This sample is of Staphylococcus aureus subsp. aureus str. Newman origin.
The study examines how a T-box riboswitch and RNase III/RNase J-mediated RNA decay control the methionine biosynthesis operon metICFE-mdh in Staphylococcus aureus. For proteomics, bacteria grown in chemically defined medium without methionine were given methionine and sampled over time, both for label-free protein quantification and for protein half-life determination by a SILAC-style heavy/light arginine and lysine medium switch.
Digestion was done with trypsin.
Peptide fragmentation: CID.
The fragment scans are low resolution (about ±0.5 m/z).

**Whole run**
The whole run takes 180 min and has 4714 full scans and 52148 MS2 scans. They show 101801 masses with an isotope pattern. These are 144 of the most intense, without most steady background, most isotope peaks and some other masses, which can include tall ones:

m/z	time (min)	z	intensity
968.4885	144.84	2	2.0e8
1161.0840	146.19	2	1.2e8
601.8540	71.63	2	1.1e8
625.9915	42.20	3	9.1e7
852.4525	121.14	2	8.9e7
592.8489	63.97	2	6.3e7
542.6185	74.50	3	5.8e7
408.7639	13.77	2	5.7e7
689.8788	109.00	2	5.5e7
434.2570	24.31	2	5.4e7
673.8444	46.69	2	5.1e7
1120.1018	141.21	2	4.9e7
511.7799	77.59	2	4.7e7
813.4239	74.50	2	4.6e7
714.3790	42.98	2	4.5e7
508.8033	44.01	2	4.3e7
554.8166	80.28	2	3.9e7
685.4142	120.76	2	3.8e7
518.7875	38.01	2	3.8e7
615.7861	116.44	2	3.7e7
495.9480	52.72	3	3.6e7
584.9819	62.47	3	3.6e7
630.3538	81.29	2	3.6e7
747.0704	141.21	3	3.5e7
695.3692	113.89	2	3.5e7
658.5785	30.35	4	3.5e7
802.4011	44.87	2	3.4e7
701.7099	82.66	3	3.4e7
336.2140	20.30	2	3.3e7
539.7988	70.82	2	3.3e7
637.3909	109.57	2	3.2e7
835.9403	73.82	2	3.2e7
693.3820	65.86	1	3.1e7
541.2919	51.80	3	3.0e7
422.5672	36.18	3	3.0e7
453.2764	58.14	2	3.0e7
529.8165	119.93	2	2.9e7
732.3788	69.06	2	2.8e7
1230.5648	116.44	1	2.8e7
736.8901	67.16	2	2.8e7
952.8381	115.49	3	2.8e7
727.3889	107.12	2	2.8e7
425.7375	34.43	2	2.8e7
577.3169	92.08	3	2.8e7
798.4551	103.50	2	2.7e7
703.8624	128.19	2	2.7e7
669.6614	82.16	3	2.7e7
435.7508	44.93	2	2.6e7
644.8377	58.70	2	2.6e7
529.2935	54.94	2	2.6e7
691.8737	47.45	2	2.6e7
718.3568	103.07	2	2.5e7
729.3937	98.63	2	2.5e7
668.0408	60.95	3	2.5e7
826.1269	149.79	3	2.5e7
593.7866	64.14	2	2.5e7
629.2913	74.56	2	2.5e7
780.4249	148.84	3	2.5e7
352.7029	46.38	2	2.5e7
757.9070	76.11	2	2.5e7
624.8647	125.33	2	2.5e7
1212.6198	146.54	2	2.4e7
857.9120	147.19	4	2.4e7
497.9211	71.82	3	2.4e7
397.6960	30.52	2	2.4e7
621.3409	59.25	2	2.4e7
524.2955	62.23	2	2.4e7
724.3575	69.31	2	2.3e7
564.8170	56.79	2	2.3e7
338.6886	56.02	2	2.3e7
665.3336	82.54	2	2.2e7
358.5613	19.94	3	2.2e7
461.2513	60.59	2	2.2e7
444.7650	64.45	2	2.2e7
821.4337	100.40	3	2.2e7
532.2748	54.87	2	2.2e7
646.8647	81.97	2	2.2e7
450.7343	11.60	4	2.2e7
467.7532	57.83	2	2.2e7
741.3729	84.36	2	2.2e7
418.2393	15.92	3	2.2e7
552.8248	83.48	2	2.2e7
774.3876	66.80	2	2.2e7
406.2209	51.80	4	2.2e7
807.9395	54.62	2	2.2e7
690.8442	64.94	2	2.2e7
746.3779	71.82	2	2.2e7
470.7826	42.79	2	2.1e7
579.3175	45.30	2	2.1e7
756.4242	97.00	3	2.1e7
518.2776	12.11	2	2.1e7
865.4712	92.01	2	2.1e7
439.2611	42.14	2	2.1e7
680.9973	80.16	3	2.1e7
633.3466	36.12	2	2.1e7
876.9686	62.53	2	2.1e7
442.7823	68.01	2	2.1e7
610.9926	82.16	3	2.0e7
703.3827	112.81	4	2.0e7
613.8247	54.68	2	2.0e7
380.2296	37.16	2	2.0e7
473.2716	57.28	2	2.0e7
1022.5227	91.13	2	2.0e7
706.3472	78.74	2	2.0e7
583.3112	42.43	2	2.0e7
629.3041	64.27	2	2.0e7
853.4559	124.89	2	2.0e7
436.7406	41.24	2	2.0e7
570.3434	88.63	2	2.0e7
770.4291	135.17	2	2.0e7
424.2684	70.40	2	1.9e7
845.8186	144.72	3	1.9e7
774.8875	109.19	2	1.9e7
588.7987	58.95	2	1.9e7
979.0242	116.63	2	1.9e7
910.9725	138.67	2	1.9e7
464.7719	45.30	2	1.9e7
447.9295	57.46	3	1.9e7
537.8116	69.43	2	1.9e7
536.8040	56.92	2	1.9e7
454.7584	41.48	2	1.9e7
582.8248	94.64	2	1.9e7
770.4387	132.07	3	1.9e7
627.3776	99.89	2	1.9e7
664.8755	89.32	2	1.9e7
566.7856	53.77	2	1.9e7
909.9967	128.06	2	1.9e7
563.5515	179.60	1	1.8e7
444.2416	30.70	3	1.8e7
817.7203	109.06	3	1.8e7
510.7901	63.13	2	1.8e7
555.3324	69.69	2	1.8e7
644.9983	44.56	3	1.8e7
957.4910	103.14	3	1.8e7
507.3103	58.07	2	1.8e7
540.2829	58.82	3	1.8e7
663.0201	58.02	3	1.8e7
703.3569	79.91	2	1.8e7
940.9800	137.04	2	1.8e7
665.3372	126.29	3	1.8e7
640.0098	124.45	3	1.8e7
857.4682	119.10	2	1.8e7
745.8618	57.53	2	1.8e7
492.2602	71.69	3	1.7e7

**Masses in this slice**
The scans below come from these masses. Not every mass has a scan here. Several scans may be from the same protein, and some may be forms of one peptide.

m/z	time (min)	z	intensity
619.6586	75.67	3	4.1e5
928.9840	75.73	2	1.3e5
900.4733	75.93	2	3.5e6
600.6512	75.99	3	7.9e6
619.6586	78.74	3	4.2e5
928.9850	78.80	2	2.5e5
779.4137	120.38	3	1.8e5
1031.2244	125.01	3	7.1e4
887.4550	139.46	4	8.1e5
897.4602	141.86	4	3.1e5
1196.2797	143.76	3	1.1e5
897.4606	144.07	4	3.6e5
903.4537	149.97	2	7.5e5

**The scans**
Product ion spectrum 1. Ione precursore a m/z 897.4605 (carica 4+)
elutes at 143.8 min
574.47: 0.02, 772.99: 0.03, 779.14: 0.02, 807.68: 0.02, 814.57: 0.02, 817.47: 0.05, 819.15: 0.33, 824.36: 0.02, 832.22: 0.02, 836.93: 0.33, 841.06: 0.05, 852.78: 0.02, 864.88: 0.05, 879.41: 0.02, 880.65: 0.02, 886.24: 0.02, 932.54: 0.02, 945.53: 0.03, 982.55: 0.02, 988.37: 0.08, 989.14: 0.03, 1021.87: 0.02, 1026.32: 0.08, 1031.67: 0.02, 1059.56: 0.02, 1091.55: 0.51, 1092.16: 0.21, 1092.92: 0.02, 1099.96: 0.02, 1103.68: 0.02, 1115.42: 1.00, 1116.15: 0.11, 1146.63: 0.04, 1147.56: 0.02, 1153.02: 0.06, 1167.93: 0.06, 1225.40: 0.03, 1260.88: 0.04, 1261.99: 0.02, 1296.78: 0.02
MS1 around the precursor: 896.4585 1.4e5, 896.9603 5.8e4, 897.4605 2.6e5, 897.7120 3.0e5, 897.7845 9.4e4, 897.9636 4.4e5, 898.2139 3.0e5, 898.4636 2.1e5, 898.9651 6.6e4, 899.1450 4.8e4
Top candidate: MIAPVLEELAADYEGK(cam)ADILKLDVDENPSTAAK
Chance of being right: 25%
Other possibilities: (cam)-MIAPVLEELAADYEGKADILKLDVDENPSTAAK (10%); MIAPVLEELAADYEGKADILK(cam)LDVDENPSTAAK (10%); MIAPVLEELAADYE(cam)GKADILKLDVDENPSTAAK (5%)
Source protein: Thioredoxin (trxA, P0A0K6), if the peptide is right
Annotated peaks, assuming the first: 817.47 (y8); 932.54 (y9); 988.37 (y27^3); 1031.67 (y10); 1091.55 (y30^3 or b20-H2O^2); 1146.63 (y11); 1147.56 (y11 M+1); 1167.93 (y21^2); 1225.40 (y22^2); 1260.88 (y23^2)

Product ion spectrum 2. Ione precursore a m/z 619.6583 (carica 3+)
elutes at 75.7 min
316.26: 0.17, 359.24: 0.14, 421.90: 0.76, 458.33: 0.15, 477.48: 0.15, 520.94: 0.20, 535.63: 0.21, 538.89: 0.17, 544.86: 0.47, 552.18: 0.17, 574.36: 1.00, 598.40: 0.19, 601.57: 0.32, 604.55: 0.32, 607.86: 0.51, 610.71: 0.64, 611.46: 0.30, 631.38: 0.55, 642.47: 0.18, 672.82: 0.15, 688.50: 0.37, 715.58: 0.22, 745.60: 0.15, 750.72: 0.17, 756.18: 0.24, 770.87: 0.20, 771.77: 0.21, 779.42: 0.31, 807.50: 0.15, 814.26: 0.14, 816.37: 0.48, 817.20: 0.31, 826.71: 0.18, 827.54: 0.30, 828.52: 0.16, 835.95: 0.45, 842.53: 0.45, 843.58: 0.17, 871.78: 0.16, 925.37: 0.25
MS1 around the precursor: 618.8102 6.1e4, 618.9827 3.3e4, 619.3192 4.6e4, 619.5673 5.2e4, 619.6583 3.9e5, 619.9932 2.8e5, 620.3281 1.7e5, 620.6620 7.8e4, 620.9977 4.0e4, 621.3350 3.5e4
Top candidate: ADILK(cam)LDVDENPSTAAK
Chance of being right: 40%
Other possibilities: (cam)-ADILKLDVDENPSTAAK (25%)
Source protein: Thioredoxin (trxA, P0A0K6), if the peptide is right
Annotated peaks, assuming the first: 477.48 (y5); 520.94 (b9^2); 574.36 (y6); 598.40 (b5); 642.47 (b11^2); 688.50 (y7); 779.42 (y14^2); 835.95 (y15^2); 925.37 (b8)

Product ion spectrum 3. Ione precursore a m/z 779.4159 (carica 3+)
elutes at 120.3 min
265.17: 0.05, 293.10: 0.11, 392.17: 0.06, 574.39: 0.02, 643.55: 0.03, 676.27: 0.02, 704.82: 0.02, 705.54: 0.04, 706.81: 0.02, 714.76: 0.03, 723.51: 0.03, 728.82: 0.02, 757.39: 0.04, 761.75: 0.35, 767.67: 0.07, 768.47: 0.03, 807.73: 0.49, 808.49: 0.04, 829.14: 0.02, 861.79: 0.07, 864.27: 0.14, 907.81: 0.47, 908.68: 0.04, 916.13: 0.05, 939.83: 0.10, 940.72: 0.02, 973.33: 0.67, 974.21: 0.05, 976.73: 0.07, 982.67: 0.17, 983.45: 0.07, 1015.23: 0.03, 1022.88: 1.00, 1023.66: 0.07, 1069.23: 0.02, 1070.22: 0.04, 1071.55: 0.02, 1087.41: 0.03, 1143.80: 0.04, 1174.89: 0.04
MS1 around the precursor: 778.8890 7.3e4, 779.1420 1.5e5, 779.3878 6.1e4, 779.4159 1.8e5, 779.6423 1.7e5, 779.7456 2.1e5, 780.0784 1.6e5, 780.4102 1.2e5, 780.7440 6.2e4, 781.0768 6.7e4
Top candidate: YEVMSIPTLIVFK(cam)DGQPVDK
Chance of being right: 25%
Other possibilities: YEVMSIPTLIVFKD(cam)GQPVDK (10%)
Source protein: Thioredoxin (trxA, P0A0K6), if the peptide is right
Annotated peaks, assuming the first: 265.17 (a2); 293.10 (b2); 392.17 (b3); 574.39 (b10^2); 723.51 (b6); 807.73 (y14^2); 864.27 (y15^2); 907.81 (y16^2); 939.83 (b16^2); 973.33 (y17^2); 1022.88 (y18^2)

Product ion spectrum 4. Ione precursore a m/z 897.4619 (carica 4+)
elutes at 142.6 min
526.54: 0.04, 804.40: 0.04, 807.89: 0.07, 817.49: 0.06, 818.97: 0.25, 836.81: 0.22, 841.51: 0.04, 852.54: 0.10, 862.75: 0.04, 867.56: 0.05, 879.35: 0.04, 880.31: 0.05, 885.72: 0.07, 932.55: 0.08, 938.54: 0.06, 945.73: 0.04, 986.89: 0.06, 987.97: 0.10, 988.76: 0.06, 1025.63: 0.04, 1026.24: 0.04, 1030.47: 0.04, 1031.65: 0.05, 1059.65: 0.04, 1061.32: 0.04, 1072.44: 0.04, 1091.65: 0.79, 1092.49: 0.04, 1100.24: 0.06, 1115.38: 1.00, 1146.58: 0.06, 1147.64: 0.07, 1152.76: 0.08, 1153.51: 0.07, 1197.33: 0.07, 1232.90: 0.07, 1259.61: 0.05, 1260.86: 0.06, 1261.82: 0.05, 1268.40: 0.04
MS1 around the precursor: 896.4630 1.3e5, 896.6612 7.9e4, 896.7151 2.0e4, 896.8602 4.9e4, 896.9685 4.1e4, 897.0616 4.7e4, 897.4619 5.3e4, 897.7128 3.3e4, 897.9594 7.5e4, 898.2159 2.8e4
Top candidate: no peptide assigned

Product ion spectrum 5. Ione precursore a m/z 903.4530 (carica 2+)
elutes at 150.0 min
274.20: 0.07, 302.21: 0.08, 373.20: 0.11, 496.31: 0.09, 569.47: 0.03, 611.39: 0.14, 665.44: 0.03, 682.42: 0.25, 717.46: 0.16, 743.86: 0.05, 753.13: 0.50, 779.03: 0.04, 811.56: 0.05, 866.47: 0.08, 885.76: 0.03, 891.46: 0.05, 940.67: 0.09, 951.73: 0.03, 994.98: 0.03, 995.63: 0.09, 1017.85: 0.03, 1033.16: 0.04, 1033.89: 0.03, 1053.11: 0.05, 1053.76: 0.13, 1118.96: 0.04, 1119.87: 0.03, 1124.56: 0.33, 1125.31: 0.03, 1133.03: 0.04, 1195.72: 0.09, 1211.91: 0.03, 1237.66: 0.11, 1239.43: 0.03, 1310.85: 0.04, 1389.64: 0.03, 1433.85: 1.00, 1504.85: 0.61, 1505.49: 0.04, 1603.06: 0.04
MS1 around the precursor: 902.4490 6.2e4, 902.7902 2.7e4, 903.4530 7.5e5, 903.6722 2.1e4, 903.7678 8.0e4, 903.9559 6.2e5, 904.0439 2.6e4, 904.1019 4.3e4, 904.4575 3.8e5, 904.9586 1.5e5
Top candidate: (cam)-MIAPVLEELAADYEGK
Chance of being right: 60%
Other possibilities: M(cam)IAPVLEELAADYEGK (10%)
Source protein: Thioredoxin (trxA, P0A0K6), if the peptide is right
Annotated peaks, assuming the first: 274.20 (a2); 302.21 (b2); 373.20 (b3); 496.31 (y4); 569.47 (b5); 611.39 (y5); 682.42 (y6 or b6); 717.46 (y13^2); 753.13 (y14^2 or y7); 811.56 (b7); 866.47 (y8); 940.67 (b8); 995.63 (y9); 1053.76 (b9); 1124.56 (y10); 1195.72 (b11); 1237.66 (y11); 1310.85 (b12); 1433.85 (y13); 1504.85 (y14); 1603.06 (b14)

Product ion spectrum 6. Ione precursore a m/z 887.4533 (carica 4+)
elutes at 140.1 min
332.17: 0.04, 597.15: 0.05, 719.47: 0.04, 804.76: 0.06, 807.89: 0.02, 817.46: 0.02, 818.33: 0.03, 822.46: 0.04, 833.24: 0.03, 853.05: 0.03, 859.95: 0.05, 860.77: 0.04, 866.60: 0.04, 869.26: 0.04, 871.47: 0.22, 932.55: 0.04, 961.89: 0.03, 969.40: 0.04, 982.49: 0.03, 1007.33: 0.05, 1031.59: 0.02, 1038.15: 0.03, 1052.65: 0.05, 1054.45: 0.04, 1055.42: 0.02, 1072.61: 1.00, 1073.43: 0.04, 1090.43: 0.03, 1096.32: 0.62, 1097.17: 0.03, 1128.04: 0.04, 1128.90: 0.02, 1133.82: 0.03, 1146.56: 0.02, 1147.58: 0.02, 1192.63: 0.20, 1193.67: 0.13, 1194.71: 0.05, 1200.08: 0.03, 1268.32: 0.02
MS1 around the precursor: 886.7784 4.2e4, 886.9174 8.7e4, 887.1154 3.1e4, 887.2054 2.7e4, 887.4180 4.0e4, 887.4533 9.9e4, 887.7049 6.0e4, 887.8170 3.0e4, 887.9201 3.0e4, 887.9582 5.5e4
Top candidate: M(ox)IAPVLEELAADYEGKADILKLDVDENPSTAAK as its M+1 isotope
Chance of being right: 70%
Other possibilities: -
Source protein: Thioredoxin (trxA, P0A0K6), if the peptide is right
Annotated peaks: 332.17 (b3); 817.46 (y8); 871.47 (a8); 932.55 (y9); 1031.59 (y10); 1072.61 (y30^3); 1096.32 (y31^3); 1146.56 (y11); 1192.63 (b22-NH3^2)

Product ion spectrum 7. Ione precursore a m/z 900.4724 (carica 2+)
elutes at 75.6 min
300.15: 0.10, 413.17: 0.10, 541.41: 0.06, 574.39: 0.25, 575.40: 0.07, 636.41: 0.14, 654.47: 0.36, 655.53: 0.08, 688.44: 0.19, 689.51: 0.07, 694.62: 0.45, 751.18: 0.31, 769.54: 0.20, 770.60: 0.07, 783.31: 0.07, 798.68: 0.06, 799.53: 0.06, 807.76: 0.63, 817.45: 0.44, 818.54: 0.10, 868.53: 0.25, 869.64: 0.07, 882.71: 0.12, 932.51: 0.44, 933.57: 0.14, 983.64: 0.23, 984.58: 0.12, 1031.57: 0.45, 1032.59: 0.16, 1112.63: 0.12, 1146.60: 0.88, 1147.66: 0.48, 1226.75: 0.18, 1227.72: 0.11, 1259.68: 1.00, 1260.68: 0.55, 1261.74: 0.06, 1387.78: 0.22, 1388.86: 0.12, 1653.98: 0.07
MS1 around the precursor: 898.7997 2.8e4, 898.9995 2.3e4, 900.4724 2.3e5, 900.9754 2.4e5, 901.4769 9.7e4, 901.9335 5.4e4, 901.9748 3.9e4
Top candidate: ADILKLDVDENPSTAAK
Chance of being right: 99%
Other possibilities: -
Source protein: Thioredoxin (trxA, P0A0K6)
Annotated peaks: 300.15 (b3); 413.17 (b4); 541.41 (b5); 574.39 (y6); 575.40 (y6 M+1); 636.41 (b6-H2O); 654.47 (b6); 655.53 (b6 M+1); 688.44 (y7); 689.51 (y7 M+1); 694.62 (y13^2); 751.18 (y14^2); 769.54 (b7); 770.60 (b7 M+1); 798.68 (y15-H2O^2); 799.53 (y8-H2O); 807.76 (y15^2); 817.45 (y8); 818.54 (y8 M+1); 868.53 (b8); 869.64 (b8 M+1); 932.51 (y9); 933.57 (y9 M+1); 983.64 (b9); 984.58 (b9 M+1); 1031.57 (y10); 1032.59 (y10 M+1); 1112.63 (b10); 1146.60 (y11); 1147.66 (y11 M+1); 1226.75 (b11); 1227.72 (b11 M+1); 1259.68 (y12); 1260.68 (y12 M+1); 1387.78 (y13); 1388.86 (y13 M+1); 1653.98 (b16)

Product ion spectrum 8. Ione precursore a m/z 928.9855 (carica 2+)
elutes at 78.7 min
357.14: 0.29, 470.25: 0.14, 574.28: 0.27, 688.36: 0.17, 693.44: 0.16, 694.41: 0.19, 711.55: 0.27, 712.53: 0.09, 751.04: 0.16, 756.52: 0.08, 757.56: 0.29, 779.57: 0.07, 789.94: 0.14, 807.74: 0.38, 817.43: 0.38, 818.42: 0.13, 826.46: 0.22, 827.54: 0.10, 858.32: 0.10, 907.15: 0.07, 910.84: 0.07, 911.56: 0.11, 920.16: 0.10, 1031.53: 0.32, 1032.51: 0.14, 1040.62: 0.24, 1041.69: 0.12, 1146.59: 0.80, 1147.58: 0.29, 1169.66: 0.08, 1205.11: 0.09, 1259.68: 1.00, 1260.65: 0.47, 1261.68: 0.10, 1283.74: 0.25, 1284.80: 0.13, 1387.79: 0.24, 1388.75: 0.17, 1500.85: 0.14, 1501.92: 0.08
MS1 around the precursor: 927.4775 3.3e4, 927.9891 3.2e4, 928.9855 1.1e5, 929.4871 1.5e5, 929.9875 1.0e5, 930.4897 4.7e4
Compared with scan 7, this peptide measures about 57.03 Da heavier. The peaks in common include scan 7's y7, y8, y10, y11, y12, y13, y14^2 and y15^2. Moved by the same mass: that scan's b3 to 357.14, b4 to 470.25, b6 to 711.55, b7 to 826.46, b9 to 1040.62.
Top candidate: (cam)-ADILKLDVDENPSTAAK
Chance of being right: 65%
Other possibilities: AD(cam)ILKLDVDENPSTAAK (5%)
Source protein: Thioredoxin (trxA, P0A0K6), if the peptide is right
Annotated peaks, assuming the first: 357.14 (b3); 470.25 (b4); 574.28 (y6); 688.36 (y7); 693.44 (b6-H2O); 694.41 (b6-NH3); 711.55 (b6); 712.53 (b6 M+1); 751.04 (y14^2); 807.74 (y15^2); 817.43 (y8); 818.42 (y8 M+1); 826.46 (b7); 827.54 (b7 M+1); 920.16 (p-H2O^2); 1031.53 (y10); 1032.51 (y10 M+1); 1040.62 (b9); 1041.69 (b9 M+1); 1146.59 (y11); 1147.58 (y11 M+1); 1169.66 (b10); 1259.68 (y12); 1260.65 (y12 M+1); 1283.74 (b11); 1284.80 (b11 M+1); 1387.79 (y13); 1388.75 (y13 M+1); 1500.85 (y14); 1501.92 (y14 M+1)

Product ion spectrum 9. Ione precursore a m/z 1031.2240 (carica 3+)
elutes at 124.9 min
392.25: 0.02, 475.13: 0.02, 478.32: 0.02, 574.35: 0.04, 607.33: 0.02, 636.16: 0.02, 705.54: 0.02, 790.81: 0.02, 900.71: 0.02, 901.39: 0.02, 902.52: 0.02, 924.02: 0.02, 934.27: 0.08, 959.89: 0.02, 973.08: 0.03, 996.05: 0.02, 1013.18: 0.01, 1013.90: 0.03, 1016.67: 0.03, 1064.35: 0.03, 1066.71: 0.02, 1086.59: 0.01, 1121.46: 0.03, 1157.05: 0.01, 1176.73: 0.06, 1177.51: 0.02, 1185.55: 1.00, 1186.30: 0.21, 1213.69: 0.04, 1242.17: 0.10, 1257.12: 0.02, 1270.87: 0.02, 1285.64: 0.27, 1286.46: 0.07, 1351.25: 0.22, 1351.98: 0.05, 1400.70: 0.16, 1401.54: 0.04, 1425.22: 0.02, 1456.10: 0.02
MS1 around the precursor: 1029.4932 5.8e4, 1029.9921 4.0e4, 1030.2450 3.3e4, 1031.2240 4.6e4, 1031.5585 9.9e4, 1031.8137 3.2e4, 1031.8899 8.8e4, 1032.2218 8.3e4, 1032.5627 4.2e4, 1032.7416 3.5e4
Top candidate: YEVMSIPTLIVFK(cam)DGQPVDKVVGFQPK
Chance of being right: 15%
Other possibilities: YEVMSIPTLIVFKD(cam)GQPVDKVVGFQPK (5%); YEVMSIPTLIVFKDGQPVD(cam)KVVGFQPK (5%)
Source protein: Thioredoxin (trxA, P0A0K6), if the peptide is right
Annotated peaks, assuming the first: 574.35 (b10^2); 607.33 (y11^2); 934.27 (y25^3); 973.08 (y17^2); 1016.67 (b9-H2O); 1185.55 (y21^2); 1213.69 (y11); 1242.17 (y22^2); 1285.64 (y23^2); 1400.70 (y25^2)

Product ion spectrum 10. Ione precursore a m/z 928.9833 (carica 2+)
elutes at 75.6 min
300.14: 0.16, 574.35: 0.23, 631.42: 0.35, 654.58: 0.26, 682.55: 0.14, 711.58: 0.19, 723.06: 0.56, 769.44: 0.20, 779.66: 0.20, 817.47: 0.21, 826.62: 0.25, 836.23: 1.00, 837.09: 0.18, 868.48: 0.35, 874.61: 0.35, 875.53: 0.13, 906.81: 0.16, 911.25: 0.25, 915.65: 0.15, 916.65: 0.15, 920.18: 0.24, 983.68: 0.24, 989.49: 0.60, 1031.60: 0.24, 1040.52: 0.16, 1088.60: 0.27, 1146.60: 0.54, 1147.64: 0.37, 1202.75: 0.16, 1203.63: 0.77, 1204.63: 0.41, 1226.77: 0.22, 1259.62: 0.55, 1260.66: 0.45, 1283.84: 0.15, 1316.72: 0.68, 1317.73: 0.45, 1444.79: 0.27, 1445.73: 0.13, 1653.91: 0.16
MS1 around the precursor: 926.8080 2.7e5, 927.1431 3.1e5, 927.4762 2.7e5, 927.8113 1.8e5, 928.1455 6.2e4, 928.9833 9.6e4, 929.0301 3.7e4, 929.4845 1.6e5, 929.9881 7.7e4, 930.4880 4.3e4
Top candidate: ADILKLDVD(cam)ENPSTAAK
Chance of being right: 40%
Other possibilities: ADILKLDVDE(cam)NPSTAAK (15%); ADILKLDVDENPSTAAK(cam) (15%)
Source protein: Thioredoxin (trxA, P0A0K6), if the peptide is right
Annotated peaks, assuming the first: 300.14 (b3); 574.35 (y6); 654.58 (b6); 723.06 (y13^2); 769.44 (b7); 779.66 (y14^2); 817.47 (y8); 836.23 (y15^2); 868.48 (b8); 920.18 (p-H2O^2); 989.49 (y9); 1040.52 (b9); 1088.60 (y10); 1203.63 (y11); 1204.63 (y11 M+1); 1283.84 (b11); 1316.72 (y12); 1317.73 (y12 M+1); 1444.79 (y13); 1445.73 (y13 M+1); 1653.91 (y15-NH3)

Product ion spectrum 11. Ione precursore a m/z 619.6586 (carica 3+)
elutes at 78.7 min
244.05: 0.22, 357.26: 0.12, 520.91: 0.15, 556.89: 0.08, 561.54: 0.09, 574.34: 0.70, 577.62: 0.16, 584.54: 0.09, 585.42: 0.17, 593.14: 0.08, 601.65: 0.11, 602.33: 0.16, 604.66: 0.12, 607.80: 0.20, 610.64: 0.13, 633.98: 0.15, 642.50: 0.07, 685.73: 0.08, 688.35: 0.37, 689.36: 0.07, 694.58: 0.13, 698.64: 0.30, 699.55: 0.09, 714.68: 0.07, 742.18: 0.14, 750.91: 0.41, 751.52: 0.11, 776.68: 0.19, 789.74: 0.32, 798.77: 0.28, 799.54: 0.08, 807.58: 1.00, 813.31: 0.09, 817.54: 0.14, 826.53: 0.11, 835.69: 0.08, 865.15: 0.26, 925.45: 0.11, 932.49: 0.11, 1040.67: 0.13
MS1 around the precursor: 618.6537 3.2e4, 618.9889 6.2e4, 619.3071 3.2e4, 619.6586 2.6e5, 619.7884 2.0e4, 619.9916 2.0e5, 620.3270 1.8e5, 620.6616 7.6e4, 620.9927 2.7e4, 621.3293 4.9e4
Compared with scan 7, the neutral mass is about 57.02 Da heavier. The peaks in common include that scan's y6, y7, y8, y9, y13^2, y14^2 and y15^2. Moved by the same mass: scan 7's b3 to 357.26, b7 to 826.53, b8 to 925.45, b9 to 1040.67.
Top candidate: (cam)-ADILKLDVDENPSTAAK
Chance of being right: 80%
Other possibilities: AD(cam)ILKLDVDENPSTAAK (5%)
Source protein: Thioredoxin (trxA, P0A0K6)
Annotated peaks, assuming the first: 244.05 (b2); 357.26 (b3); 520.91 (b9^2); 574.34 (y6); 585.42 (b10^2); 642.50 (b11^2); 688.35 (y7); 689.36 (y7 M+1); 694.58 (y13^2); 750.91 (y14^2); 807.58 (y15^2); 817.54 (y8); 826.53 (b7); 865.15 (y16^2); 925.45 (b8); 932.49 (y9); 1040.67 (b9)

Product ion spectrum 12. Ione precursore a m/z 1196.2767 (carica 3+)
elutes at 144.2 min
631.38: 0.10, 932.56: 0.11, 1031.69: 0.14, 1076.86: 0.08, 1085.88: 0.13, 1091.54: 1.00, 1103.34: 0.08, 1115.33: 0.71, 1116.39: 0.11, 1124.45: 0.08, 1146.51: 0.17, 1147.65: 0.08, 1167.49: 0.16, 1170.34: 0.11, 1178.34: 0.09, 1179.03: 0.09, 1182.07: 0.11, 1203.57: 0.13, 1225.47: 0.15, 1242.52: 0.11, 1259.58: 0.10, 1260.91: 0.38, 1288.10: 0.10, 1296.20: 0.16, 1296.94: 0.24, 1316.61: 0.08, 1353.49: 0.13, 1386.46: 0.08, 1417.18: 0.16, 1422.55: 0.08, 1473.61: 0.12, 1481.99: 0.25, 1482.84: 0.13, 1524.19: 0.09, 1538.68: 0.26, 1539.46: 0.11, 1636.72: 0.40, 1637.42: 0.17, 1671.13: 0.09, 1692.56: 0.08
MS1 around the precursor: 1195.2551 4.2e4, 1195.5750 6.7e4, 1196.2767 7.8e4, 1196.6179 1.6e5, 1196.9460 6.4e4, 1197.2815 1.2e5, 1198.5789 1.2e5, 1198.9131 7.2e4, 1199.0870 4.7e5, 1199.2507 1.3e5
Top candidate: none found

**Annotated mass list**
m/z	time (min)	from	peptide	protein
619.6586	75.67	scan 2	ADILK(cam)LDVDENPSTAAK (only a guess)	trxA, if the peptide is right
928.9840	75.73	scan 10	ADILKLDVD(cam)ENPSTAAK (only a guess)	trxA, if the peptide is right
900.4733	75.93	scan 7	ADILKLDVDENPSTAAK	trxA
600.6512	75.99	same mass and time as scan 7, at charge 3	ADILKLDVDENPSTAAK	trxA
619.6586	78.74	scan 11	(cam)-ADILKLDVDENPSTAAK (site uncertain)	trxA
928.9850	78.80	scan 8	(cam)-ADILKLDVDENPSTAAK (uncertain)	trxA, if the peptide is right
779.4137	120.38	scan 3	YEVMSIPTLIVFK(cam)DGQPVDK (only a guess)	trxA, if the peptide is right
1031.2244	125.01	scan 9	YEVMSIPTLIVFK(cam)DGQPVDKVVGFQPK (only a guess)	trxA, if the peptide is right
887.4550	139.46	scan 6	M(ox)IAPVLEELAADYEGKADILKLDVDENPSTAAK as its M+1 isotope (uncertain)	trxA, if the peptide is right
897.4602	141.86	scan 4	unknown	-
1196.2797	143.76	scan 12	unknown	-
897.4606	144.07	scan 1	MIAPVLEELAADYEGK(cam)ADILKLDVDENPSTAAK (only a guess)	trxA, if the peptide is right
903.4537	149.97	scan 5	(cam)-MIAPVLEELAADYEGK (uncertain)	trxA, if the peptide is right